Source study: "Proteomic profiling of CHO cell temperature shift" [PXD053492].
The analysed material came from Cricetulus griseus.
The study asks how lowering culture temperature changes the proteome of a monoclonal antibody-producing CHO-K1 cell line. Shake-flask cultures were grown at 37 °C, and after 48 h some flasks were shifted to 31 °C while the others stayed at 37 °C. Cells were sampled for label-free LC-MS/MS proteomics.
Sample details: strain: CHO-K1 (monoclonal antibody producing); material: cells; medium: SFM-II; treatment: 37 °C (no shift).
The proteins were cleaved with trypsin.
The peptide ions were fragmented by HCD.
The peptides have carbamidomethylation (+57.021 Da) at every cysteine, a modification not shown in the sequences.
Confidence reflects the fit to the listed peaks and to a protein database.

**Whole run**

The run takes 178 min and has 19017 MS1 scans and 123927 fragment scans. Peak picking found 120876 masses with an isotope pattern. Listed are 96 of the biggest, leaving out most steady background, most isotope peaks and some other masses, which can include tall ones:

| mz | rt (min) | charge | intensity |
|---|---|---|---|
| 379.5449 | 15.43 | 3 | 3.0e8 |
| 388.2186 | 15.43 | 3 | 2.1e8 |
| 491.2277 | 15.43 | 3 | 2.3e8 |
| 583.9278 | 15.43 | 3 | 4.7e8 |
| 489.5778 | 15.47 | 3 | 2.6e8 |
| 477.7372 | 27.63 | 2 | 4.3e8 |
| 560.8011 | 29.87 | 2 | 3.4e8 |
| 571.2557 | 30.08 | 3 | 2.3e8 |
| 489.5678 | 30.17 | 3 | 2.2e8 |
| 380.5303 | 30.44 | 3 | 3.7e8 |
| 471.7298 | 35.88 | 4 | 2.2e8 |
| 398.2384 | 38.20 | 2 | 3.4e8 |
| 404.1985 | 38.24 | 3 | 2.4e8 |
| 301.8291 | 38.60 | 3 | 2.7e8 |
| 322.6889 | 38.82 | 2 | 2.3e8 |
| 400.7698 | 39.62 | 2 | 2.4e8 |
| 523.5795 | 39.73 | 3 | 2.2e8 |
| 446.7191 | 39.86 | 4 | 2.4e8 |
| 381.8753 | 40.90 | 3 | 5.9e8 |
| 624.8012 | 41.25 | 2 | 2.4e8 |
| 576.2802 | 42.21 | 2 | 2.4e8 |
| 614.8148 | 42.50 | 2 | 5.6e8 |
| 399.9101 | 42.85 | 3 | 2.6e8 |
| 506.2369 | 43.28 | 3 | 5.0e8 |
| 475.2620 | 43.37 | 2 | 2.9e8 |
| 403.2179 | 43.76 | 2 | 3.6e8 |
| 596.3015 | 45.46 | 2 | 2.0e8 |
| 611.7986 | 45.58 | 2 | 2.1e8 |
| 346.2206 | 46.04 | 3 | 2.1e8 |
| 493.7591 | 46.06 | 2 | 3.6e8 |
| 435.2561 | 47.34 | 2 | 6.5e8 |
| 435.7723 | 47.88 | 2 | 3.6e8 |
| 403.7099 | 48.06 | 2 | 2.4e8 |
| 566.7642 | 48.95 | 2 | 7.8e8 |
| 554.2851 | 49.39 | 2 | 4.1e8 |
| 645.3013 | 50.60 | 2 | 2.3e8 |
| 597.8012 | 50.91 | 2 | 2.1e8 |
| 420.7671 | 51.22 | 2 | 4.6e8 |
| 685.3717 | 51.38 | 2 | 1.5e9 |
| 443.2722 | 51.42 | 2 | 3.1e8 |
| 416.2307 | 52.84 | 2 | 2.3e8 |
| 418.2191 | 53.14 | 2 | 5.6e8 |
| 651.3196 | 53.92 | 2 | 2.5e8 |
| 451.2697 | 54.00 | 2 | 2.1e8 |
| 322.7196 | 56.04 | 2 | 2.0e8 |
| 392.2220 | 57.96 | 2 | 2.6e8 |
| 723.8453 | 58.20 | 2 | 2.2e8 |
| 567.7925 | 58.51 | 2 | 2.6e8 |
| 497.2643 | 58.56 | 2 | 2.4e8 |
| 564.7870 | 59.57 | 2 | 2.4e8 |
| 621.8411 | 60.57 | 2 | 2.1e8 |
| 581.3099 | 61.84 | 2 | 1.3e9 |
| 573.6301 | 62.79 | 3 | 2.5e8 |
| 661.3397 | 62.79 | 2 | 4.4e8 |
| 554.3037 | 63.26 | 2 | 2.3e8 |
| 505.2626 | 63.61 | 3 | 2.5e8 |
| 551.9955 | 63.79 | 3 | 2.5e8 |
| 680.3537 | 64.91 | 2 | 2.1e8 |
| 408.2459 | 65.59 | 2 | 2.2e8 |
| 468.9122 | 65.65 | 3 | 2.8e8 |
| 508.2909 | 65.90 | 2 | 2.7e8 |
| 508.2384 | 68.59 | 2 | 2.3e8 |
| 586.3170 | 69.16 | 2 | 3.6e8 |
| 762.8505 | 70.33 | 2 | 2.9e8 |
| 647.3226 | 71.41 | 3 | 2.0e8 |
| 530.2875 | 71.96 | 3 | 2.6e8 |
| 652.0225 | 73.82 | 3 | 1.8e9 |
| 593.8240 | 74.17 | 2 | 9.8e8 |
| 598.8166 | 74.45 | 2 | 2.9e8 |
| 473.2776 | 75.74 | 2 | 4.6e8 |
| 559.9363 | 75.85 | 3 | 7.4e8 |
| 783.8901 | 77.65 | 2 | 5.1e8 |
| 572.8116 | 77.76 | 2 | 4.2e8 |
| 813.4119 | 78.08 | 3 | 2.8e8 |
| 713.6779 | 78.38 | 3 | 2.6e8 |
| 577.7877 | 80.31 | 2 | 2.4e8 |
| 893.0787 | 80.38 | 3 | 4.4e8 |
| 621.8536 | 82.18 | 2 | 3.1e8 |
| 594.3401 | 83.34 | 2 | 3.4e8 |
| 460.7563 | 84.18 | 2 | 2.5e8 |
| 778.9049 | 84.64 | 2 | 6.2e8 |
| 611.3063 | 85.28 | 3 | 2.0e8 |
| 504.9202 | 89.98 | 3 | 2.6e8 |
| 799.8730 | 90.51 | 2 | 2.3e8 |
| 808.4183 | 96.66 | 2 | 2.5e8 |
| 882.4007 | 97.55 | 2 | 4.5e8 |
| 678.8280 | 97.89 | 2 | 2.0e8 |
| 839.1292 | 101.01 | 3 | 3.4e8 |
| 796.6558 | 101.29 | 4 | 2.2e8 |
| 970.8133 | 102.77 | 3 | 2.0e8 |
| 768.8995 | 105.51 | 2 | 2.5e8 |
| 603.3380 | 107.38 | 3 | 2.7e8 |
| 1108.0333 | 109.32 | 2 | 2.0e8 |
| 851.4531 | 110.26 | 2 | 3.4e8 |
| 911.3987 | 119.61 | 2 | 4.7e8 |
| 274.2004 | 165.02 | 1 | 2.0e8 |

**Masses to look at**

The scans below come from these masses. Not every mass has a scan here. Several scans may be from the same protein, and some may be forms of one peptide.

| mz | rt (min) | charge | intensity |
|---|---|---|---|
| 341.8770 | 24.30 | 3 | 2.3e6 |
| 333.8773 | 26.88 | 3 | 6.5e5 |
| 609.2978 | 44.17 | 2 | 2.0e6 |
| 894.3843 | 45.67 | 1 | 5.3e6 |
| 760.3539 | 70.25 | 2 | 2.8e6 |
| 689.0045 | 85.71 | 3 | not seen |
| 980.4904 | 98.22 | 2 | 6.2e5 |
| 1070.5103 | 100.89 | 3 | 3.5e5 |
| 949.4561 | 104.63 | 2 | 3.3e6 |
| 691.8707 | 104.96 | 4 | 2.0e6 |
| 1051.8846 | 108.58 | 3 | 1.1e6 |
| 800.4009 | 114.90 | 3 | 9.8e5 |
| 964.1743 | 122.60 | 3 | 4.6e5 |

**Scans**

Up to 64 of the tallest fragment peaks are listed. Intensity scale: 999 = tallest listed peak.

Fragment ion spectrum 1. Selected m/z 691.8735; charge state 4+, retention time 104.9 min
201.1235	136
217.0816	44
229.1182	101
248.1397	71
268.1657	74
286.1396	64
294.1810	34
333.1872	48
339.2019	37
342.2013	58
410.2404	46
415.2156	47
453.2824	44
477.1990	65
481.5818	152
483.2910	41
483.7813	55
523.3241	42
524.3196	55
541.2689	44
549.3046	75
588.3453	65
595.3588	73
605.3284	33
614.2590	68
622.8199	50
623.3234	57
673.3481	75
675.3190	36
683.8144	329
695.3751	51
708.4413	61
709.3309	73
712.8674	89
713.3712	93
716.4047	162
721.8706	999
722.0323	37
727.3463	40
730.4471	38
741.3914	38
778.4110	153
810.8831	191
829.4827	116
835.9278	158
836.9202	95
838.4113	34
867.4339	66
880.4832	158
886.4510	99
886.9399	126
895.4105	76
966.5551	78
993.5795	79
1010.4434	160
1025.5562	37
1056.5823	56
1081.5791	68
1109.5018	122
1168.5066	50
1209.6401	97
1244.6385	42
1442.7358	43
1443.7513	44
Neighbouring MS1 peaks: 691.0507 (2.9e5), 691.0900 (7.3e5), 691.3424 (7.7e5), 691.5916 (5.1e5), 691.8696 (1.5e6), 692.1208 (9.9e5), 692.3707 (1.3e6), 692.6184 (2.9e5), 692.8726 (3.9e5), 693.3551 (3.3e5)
Ion assignments: 333.1872 y3 +ASR, 588.3453 y6 +AAL, 716.4047 y7 +Q, 829.4827 y8 +I, 966.5551 y9 +H, 483.7813 y9 2+, 1081.5791 y10 +D, 1244.6385 y11 +Y, 622.8199 y11 2+, 673.3481 y12 2+ +T, 1442.7358 y13 +P, 721.8706 y13 2+, 481.5818 y13 3+, 778.4110 y14 2+ +L, 835.9278 y15 2+ +D, 886.4510 y16 2+ +T, 453.2824 b5, 524.3196 b6 +A, 595.3588 b7 +A, 708.4413 b8 +L, 880.4832 b10 +GD, 993.5795 b11 +L, 1209.6401 b13 +TD, 605.3284 b13 2+, 712.8674 y13-H2O 2+, 713.3712 y13-NH3 2+, 201.1235 internal-DL-CO, 217.0816 internal-TD, 229.1182 internal-DL, 268.1657 internal-PAV, 286.1396 internal-LGD, 339.2019 internal-PAVA, 410.2404 internal-PAVAA, 477.1990 internal-PTYD, 523.3241 internal-PAVAAL, 614.2590 internal-PTYDH, 623.3234 y11 2+ isotope, 1443.7513 y13 isotope
Possible sequences:
- GKPAVAALGDLTDLPTYDHIQAALASR | 0.90
Protein: Mitochondrial-processing peptidase subunit alpha (Pmpca, A0A8C2QE55)

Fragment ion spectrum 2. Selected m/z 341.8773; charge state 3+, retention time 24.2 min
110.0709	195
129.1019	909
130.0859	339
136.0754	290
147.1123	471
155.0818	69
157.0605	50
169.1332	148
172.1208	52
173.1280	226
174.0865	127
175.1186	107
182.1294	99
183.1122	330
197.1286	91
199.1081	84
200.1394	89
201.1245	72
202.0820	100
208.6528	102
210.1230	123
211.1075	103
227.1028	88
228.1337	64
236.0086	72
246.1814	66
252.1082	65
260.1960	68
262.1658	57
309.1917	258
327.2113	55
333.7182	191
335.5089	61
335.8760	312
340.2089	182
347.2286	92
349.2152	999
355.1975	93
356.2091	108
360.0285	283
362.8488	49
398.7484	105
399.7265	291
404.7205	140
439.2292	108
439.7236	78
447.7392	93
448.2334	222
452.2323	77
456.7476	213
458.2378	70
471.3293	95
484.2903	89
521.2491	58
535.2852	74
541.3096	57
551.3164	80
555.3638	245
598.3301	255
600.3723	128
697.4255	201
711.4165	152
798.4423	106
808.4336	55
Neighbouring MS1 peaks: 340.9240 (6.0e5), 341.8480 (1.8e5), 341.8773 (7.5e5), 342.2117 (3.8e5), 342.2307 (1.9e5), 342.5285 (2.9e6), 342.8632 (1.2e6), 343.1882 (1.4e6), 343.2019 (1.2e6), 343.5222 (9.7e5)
Ion assignments: 147.1123 y1 +K, 246.1814 y2 +V, 172.1208 y3 2+ +P, 471.3293 y4 +K, 600.3723 y5 +E, 697.4255 y6 +P, 349.2152 y6 2+, 398.7484 y7 2+ +V, 228.1337 b2 +QV, 129.1019 y1-H2O, 130.0859 y1-NH3, 340.2089 y6-H2O 2+, 210.1230 b2-H2O, 211.1075 b2-NH3, 309.1917 b3-H2O, 535.2852 b5-H2O, 200.1394 a2, 335.8760 parent-H2O 3+, 355.1975 internal-PEK, 551.3164 internal-PEKPV
Possible sequences:
- QVVPEKPVK | 0.99
Protein: Activated RNA polymerase II transcriptional coactivator p15 (Sub1, A0A8C2LFM7)
Likely also present: INSLNHSIK, charge 3, m/z 342.53; its peaks: 260.1960 y2, 347.2286 y3, 484.2903 y4, 598.3301 y5, 711.4165 y6, 798.4423 y7

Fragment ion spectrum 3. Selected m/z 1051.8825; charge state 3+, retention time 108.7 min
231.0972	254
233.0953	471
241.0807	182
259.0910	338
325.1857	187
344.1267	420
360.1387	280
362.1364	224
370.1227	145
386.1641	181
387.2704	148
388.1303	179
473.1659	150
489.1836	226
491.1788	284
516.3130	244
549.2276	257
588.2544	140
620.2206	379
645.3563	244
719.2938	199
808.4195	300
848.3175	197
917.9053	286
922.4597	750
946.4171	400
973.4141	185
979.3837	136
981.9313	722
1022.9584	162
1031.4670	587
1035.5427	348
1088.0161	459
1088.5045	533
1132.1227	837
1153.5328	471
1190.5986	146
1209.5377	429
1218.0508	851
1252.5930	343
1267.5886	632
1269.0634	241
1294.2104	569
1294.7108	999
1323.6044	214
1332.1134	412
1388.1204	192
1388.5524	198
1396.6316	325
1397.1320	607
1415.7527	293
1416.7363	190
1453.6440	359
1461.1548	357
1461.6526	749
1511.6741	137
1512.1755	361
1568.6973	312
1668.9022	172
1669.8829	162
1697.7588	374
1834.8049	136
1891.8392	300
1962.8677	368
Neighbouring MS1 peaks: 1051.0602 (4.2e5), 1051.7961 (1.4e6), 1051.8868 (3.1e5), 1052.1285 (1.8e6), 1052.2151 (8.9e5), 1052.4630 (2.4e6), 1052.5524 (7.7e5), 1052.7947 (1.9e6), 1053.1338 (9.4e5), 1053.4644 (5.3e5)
Ion assignments: 1190.5986 y11, 1415.7527 y13 +PK, 1668.9022 y16 +PGV, 1132.1227 y22 2+, 1294.2104 y25 2+ +PNI, 386.1641 b5-H2O, 549.2276 b6-H2O, 1294.7108 y25 2+ isotope
Possible sequences:
- SSGATYPNIPLSSPLPGVPKPVFATVDGQEK | 0.60
Protein: Mitochondrial-processing peptidase subunit alpha (Pmpca, A0A8C2QE55), if the peptide is right

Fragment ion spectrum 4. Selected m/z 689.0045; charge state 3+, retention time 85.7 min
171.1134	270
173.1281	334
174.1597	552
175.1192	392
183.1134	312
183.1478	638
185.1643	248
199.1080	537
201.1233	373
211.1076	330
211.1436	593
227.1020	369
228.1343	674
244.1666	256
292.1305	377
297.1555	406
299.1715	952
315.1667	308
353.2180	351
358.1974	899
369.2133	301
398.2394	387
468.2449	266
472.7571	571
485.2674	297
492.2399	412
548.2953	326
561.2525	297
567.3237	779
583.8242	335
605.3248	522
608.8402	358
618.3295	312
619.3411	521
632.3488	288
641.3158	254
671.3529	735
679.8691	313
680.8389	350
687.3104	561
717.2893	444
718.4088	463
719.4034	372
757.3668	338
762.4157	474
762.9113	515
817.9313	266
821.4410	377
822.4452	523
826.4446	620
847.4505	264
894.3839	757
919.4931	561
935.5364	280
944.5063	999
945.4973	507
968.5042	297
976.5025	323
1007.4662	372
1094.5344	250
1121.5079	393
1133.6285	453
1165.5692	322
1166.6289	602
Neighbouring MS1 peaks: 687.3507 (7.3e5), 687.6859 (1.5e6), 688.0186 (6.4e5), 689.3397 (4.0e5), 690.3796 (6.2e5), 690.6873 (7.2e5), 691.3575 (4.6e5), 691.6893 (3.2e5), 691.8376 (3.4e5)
Ion assignments: 175.1192 y1 +R, 492.2399 y4 +ETS, 605.3248 y5 +L, 718.4088 y6 +L, 847.4505 y7 +E, 944.5063 y8 +P, 472.7571 y8 2+, 315.1667 b3 +KGE, 894.3839 b8, 1007.4662 b9 +L, 1121.5079 b10 +N, 561.2525 b10 2+, 297.1555 b3-H2O
Possible sequences:
- KGEESESFLNPELLETSR | 0.99
Protein: E3 ubiquitin-protein ligase RBBP6 (Rbbp6, A0A9J7FVJ3)

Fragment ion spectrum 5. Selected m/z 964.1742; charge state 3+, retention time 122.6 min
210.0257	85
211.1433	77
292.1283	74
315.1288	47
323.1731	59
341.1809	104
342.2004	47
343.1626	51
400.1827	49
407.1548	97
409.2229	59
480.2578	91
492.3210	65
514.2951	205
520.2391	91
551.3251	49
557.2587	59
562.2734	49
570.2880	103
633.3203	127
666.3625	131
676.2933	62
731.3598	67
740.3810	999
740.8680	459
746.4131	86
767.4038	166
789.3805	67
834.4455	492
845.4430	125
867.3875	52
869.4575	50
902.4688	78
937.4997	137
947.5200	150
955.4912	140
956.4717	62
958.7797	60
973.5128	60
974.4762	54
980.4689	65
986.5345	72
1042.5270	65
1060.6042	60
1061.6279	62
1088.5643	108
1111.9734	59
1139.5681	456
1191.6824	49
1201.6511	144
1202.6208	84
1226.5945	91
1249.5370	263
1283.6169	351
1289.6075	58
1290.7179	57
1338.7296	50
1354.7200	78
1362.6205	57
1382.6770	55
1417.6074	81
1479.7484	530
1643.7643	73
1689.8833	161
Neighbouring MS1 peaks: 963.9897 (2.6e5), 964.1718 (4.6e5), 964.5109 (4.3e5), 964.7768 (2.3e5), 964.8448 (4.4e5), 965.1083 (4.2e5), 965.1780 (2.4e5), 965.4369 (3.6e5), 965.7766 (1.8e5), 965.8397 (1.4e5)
Ion assignments: 514.2951 y4, 740.3810 y6 +PE, 955.4912 y8 +SQ, 1042.5270 y9 +S, 1139.5681 y10 +P, 570.2880 y10 2+, 1226.5945 y11 +S, 1283.6169 y12 +G, 1382.6770 y13 +V, 1479.7484 y14 +P, 1689.8833 y16 +PL, 845.4430 y16 2+, 937.4997 y18 2+ +AL, 292.1283 b2 +YQ, 407.1548 b3 +D, 520.2391 b4 +L, 633.3203 b5 +L, 746.4131 b6 +I, 1088.5643 b10, 1201.6511 b11 +L, 731.3598 y14-H2O 2+, 902.4688 b8-H2O, 211.1433 internal-LP, 341.1809 internal-PVGS, 342.2004 internal-DLL, 343.1626 internal-SSPA, 400.1827 internal-PSSQ, 492.3210 internal-PALPL
Possible sequences:
- YQDLLISSPALPLPVGSPSSQPEPLER | 0.99
Protein: 2-(3-amino-3-carboxypropyl)histidine synthase subunit 2 (DPH2, Q002B5)

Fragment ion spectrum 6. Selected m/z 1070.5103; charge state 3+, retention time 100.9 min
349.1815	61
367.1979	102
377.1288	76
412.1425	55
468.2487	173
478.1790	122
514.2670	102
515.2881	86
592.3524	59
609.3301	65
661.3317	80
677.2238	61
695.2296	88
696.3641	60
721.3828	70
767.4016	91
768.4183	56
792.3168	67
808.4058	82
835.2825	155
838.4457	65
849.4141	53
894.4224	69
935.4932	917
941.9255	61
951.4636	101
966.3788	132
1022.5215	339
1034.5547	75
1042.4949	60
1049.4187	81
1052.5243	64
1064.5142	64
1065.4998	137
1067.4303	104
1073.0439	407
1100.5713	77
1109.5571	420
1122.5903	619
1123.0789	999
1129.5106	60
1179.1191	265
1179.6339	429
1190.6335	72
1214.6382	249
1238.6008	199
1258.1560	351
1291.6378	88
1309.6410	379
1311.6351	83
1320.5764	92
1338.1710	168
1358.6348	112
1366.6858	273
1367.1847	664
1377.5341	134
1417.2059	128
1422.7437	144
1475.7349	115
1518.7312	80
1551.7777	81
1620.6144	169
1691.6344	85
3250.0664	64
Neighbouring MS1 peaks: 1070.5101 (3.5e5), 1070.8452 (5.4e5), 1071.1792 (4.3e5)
Ion assignments: 349.1815 y3 +SSR, 609.3301 y5 +FL, 696.3641 y6 +S, 767.4016 y7 +A, 838.4457 y8 +A, 935.4932 y9 +P, 468.2487 y9 2+, 1022.5215 y10 +S, 1109.5571 y11 +S, 1238.6008 y12 +E, 1309.6410 y13 +A, 1551.7777 y15 +EL, 1122.5903 y21 2+, 1179.1191 y22 2+ +L, 1214.6382 y23 2+ +A, 1258.1560 y24 2+ +S, 1338.1710 y25 2+ +C, 1366.6858 y26 2+ +G, 1417.2059 y27 2+ +T, 377.1288 b4, 478.1790 b5 +T, 695.2296 b7 +GC, 966.3788 b10 +SAL, 1067.4303 b11 +T, 1320.5764 b13 +PR, 894.4224 b17 2+, 1291.6378 y13-H2O, 677.2238 b7-H2O, 835.2825 b9-H2O, 1049.4187 b11-H2O, 1042.4949 b20-NH3 2+, 1129.5106 b22-NH3 2+, 1064.5142 parent-H2O 3+, 592.3524 internal-PRPQL, 1367.1847 y26 2+ isotope
Possible sequences:
- SSSDTGCSALTPRPQLELAESSPAASFLSSR | 0.99
Protein: 2-(3-amino-3-carboxypropyl)histidine synthase subunit 2 (DPH2, Q002B5)

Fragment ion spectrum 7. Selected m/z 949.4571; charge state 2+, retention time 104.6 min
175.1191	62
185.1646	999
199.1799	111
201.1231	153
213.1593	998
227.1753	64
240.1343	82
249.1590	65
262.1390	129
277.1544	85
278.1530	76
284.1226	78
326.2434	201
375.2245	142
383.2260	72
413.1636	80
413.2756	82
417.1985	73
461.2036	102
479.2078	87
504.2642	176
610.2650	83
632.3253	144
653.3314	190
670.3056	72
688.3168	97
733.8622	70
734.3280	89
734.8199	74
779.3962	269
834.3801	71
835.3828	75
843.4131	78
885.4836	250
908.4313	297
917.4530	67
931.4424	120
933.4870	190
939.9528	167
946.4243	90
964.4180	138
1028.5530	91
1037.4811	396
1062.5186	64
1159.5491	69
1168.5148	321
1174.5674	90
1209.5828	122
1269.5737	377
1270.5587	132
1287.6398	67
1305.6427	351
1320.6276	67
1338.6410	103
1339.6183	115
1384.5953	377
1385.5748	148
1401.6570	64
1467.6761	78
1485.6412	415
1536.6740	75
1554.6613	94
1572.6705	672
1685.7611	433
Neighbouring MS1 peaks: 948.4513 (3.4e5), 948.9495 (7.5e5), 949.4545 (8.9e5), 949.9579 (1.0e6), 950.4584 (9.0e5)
Ion assignments: 262.1390 y2 +DK, 375.2245 y3 +L, 504.2642 y4 +E, 632.3253 y5 +Q, 779.3962 y6 +F, 908.4313 y7 +E, 1037.4811 y8 +E, 1168.5148 y9 +M, 1269.5737 y10 +T, 1384.5953 y11 +D, 1485.6412 y12 +T, 1572.6705 y13 +S, 1685.7611 y14 +L, 213.1593 b2 +VI, 326.2434 b3 +L, 413.2756 b4 +S, 734.3280 y12-H2O 2+, 734.8199 y12-NH3 2+, 1554.6613 y13-H2O, 834.3801 y14-H2O 2+, 185.1646 a2, 199.1799 internal-IL-CO, 201.1231 internal-LS, 227.1753 internal-IL, 417.1985 internal-LSTD
Possible sequences:
- VILSTDTMEEFQELDK | 0.99
Protein: Mitochondrial nucleoid factor 1 (LOC100773172, G3I6V1)

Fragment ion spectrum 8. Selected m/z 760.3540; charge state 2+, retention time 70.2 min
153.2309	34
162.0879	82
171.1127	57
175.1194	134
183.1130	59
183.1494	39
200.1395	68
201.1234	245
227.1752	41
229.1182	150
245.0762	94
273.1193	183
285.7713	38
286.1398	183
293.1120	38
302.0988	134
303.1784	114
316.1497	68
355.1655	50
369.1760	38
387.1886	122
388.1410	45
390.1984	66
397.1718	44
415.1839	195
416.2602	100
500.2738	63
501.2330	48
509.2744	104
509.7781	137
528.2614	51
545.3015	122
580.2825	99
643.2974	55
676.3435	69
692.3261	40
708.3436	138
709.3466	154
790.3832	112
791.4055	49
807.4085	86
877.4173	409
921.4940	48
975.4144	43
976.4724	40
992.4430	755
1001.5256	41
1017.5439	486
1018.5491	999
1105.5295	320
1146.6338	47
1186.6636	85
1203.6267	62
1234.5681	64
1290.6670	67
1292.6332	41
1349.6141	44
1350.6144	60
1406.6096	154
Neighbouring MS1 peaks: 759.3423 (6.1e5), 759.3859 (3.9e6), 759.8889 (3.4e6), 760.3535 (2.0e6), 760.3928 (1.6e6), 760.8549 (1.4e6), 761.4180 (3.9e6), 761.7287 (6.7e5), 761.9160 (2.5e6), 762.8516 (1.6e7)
Ion assignments: 175.1194 y1 +R, 303.1784 y2 +Q, 416.2602 y3 +L, 545.3015 y4 +E, 676.3435 y5 +M, 790.3832 y6 +N, 877.4173 y7 +S, 992.4430 y8 +D, 1105.5295 y9 +L, 1234.5681 y10 +E, 1349.6141 y11 +D, 1406.6096 y12 +G, 171.1127 b2 +IG, 286.1398 b3 +D, 415.1839 b4 +E, 528.2614 b5 +L, 643.2974 b6 +D, 975.4144 b9 +SNM, 387.1886 y6-NH3 2+, 397.1718 b4-H2O, 500.2738 a5, 201.1234 internal-LD-CO, 229.1182 internal-LD, 245.0762 internal-DE, 302.0988 internal-GDE, 316.1497 internal-LDS, 1350.6144 y11 isotope
Possible sequences:
- IGDELDSNMELQR | 0.99
Protein: Apoptosis regulator BAX (Bax, A1E3K3)

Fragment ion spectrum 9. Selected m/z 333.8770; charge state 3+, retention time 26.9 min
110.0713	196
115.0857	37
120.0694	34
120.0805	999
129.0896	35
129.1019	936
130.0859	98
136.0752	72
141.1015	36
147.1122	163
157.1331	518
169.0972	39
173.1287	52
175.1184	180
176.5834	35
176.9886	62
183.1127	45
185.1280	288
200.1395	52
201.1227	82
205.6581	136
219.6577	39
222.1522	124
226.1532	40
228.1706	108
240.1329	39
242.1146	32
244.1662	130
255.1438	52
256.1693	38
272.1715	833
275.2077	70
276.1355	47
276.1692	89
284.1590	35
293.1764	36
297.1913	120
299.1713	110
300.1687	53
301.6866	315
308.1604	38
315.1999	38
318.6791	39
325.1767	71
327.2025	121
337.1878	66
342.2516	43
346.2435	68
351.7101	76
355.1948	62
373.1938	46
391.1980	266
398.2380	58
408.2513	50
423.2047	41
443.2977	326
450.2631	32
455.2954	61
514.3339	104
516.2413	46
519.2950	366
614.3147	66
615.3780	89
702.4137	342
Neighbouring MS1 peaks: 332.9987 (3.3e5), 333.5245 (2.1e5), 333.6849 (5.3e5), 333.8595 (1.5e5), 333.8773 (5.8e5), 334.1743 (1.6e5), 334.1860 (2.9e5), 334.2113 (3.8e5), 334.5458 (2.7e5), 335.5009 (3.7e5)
Ion assignments: 147.1122 y1 +K, 275.2077 y2 +K, 346.2435 y3 +A, 443.2977 y4 +P, 222.1522 y4 2+, 514.3339 y5 +A, 615.3780 y6 +T, 702.4137 y7 +S, 351.7101 y7 2+, 408.2513 y8 2+ +L, 185.1280 b2 +IA, 129.1019 y1-H2O, 130.0859 y1-NH3, 157.1331 a2, 240.1329 internal-APA, 297.1913 internal-PAK
Possible sequences:
- IALSTAPAKK | 0.99
Protein: E3 ubiquitin-protein ligase RBBP6 (Rbbp6, A0A9J7FVJ3)

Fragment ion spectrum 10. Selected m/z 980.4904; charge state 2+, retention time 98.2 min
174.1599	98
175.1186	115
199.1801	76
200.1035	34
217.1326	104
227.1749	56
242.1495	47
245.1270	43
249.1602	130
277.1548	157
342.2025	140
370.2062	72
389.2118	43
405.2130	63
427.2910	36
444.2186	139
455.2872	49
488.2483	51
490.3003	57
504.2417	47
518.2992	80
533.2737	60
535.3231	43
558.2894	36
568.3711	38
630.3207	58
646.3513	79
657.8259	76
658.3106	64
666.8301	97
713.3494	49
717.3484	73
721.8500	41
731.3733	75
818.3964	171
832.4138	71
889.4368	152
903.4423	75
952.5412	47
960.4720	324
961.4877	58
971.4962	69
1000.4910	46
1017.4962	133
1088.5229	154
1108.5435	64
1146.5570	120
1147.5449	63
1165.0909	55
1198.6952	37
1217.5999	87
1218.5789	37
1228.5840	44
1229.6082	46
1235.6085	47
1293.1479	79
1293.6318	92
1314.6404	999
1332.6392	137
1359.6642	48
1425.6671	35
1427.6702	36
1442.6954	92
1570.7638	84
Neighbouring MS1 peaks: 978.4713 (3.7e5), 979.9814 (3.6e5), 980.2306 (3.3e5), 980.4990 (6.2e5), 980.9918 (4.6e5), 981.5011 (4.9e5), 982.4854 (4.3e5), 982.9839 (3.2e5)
Ion assignments: 175.1186 y1 +R, 389.2118 y3 +VD, 504.2417 y4 +D, 731.3733 y7 +GAV, 832.4138 y8 +T, 903.4423 y9 +A, 960.4720 y10 +G, 1146.5570 y11 +W, 1217.5999 y12 +A, 1314.6404 y13 +P, 657.8259 y13 2+, 1442.6954 y14 +Q, 721.8500 y14 2+, 1570.7638 y16 +GA, 277.1548 b2 +YL, 518.2992 b5 +LGA, 646.3513 b6 +Q, 1229.6082 b12, 713.3494 y7-H2O, 1425.6671 y14-NH3, 249.1602 a2, 490.3003 a5, 971.4962 parent-H2O 2+, 199.1801 internal-LL-CO, 200.1035 internal-AQ, 227.1749 internal-LL, 242.1495 internal-LGA, 370.2062 internal-LGAQ
Possible sequences:
- YLLGAQPAWGATGAVDVDR | 0.90
Protein: Mitochondrial-processing peptidase subunit alpha (Pmpca, A0A8C2QE55)

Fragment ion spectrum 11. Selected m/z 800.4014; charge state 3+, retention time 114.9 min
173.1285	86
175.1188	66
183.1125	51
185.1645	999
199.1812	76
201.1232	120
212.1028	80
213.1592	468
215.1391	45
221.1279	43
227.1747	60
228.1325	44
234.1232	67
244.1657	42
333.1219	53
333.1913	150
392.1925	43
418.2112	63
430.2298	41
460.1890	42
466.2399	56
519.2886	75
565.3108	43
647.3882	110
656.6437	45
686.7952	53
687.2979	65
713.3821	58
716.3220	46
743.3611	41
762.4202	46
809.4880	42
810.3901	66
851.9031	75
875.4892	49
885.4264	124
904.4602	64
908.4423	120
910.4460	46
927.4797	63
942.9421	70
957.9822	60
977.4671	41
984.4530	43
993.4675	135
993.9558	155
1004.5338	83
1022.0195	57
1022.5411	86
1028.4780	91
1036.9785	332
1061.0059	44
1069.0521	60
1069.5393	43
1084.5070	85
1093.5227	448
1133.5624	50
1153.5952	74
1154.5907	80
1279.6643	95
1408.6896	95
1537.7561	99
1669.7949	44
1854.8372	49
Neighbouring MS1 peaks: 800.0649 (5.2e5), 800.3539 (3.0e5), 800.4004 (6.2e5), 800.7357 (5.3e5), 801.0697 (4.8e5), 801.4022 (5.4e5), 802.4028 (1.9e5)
Ion assignments: 333.1913 y2 +WK, 519.2886 y4 +SV, 647.3882 y5 +K, 762.4202 y6 +D, 875.4892 y7 +L, 1004.5338 y8 +E, 1279.6643 y10 +FQ, 1408.6896 y11 +E, 1537.7561 y12 +E, 885.4264 y14 2+ +TM, 942.9421 y15 2+ +D, 993.4675 y16 2+ +T, 1036.9785 y17 2+ +S, 1093.5227 y18 2+ +L, 213.1592 b2 +VI, 984.4530 y16-H2O 2+, 1028.4780 y17-NH3 2+, 1084.5070 y18-H2O 2+, 185.1645 a2, 173.1285 internal-LS-CO, 183.1125 internal-LS-H2O, 199.1812 internal-IL-CO, 201.1232 internal-LS, 227.1747 internal-IL, 430.2298 internal-DKSV
Possible sequences:
- VILSTDTMEEFQELDKSVWK picked at isotope +1 | 0.99
Protein: Mitochondrial nucleoid factor 1 (LOC100773172, G3I6V1)

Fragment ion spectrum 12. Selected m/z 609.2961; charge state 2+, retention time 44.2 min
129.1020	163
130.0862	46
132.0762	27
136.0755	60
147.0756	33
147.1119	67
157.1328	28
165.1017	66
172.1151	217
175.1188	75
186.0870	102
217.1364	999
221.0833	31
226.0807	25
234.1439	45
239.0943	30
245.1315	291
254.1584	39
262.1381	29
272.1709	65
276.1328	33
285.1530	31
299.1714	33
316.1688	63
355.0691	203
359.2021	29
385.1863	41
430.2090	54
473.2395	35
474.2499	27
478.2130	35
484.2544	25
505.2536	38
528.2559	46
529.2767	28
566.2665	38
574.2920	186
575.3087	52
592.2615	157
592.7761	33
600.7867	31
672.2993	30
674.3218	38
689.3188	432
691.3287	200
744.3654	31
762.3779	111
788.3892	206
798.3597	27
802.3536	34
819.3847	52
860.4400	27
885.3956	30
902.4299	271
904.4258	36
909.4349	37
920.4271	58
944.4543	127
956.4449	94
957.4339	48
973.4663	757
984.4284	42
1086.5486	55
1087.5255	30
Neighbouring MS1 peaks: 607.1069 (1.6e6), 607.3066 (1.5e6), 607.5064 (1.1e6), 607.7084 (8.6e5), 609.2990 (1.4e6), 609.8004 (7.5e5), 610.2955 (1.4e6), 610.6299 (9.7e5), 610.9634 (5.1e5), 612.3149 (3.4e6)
Ion assignments: 175.1188 y1 +R, 272.1709 y2 +P, 359.2021 y3 +S, 473.2395 y4 +N, 574.2920 y5 +T, 689.3188 y6 +D, 788.3892 y7 +V, 902.4299 y8 +N, 973.4663 y9 +A, 1086.5486 y10 +I, 245.1315 b2 +MI, 316.1688 b3 +A, 430.2090 b4 +N, 529.2767 b5 +V, 254.1584 y2-H2O, 672.2993 y6-NH3, 885.3956 y8-NH3, 956.4449 y9-NH3, 217.1364 a2, 600.7867 parent-NH3 2+, 186.0870 internal-AN, 285.1530 internal-ANV, 299.1714 internal-IAN
Possible sequences:
- MIANVDTNSPR | 0.99
Protein: Apoptosis regulator BAX (Bax, A1E3K3)
Likely also present: KTCTTVAFTQVNSEDK, charge 3, m/z 610.30; its peaks: 147.1119 y1, 262.1381 y2, 478.2130 y4, 762.3779 b7, 819.3847 y7, 920.4271 y8

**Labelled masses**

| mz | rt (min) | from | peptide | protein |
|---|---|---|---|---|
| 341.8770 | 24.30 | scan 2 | QVVPEKPVK | Sub1 |
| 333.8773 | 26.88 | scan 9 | IALSTAPAKK | Rbbp6 |
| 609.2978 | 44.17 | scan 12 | MIANVDTNSPR | Bax |
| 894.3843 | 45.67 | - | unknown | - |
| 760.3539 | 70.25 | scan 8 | IGDELDSNMELQR | Bax |
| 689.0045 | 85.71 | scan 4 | KGEESESFLNPELLETSR | Rbbp6 |
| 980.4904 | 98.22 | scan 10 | YLLGAQPAWGATGAVDVDR | Pmpca |
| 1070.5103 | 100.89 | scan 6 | SSSDTGCSALTPRPQLELAESSPAASFLSSR | DPH2 |
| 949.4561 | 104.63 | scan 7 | VILSTDTMEEFQELDK | Mitochondrial nucleoid factor 1 (G3I6V1) |
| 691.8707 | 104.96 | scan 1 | GKPAVAALGDLTDLPTYDHIQAALASR | Pmpca |
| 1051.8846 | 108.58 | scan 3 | SSGATYPNIPLSSPLPGVPKPVFATVDGQEK (uncertain) | Pmpca, if the peptide is right |
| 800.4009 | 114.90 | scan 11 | VILSTDTMEEFQELDKSVWK picked at isotope +1 | Mitochondrial nucleoid factor 1 (G3I6V1) |
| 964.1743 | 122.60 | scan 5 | YQDLLISSPALPLPVGSPSSQPEPLER | DPH2 |

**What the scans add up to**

- Scans 1 and 10: 2 peptides of Mitochondrial-processing peptidase subunit alpha (Pmpca, A0A8C2QE55). These scans cover residues 269-287 and 486-512 of its 524 residues. Scan 3 may belong here too.
- Scans 4 and 9: 2 peptides of E3 ubiquitin-protein ligase RBBP6 (Rbbp6, A0A9J7FVJ3). These scans cover residues 941-958 and 1199-1208 of its 1790 residues.
- Scans 5 and 6: 2 peptides of 2-(3-amino-3-carboxypropyl)histidine synthase subunit 2 (DPH2, Q002B5). These scans cover residues 172-198 and 425-455 of its 489 residues.
- Scans 7 and 11: 2 peptides of Mitochondrial nucleoid factor 1 (LOC100773172, G3I6V1). These scans cover residues 90-109 of its 135 residues.
- Scans 8 and 12: 2 peptides of Apoptosis regulator BAX (Bax, A1E3K3). These scans cover residues 66-89 of its 192 residues.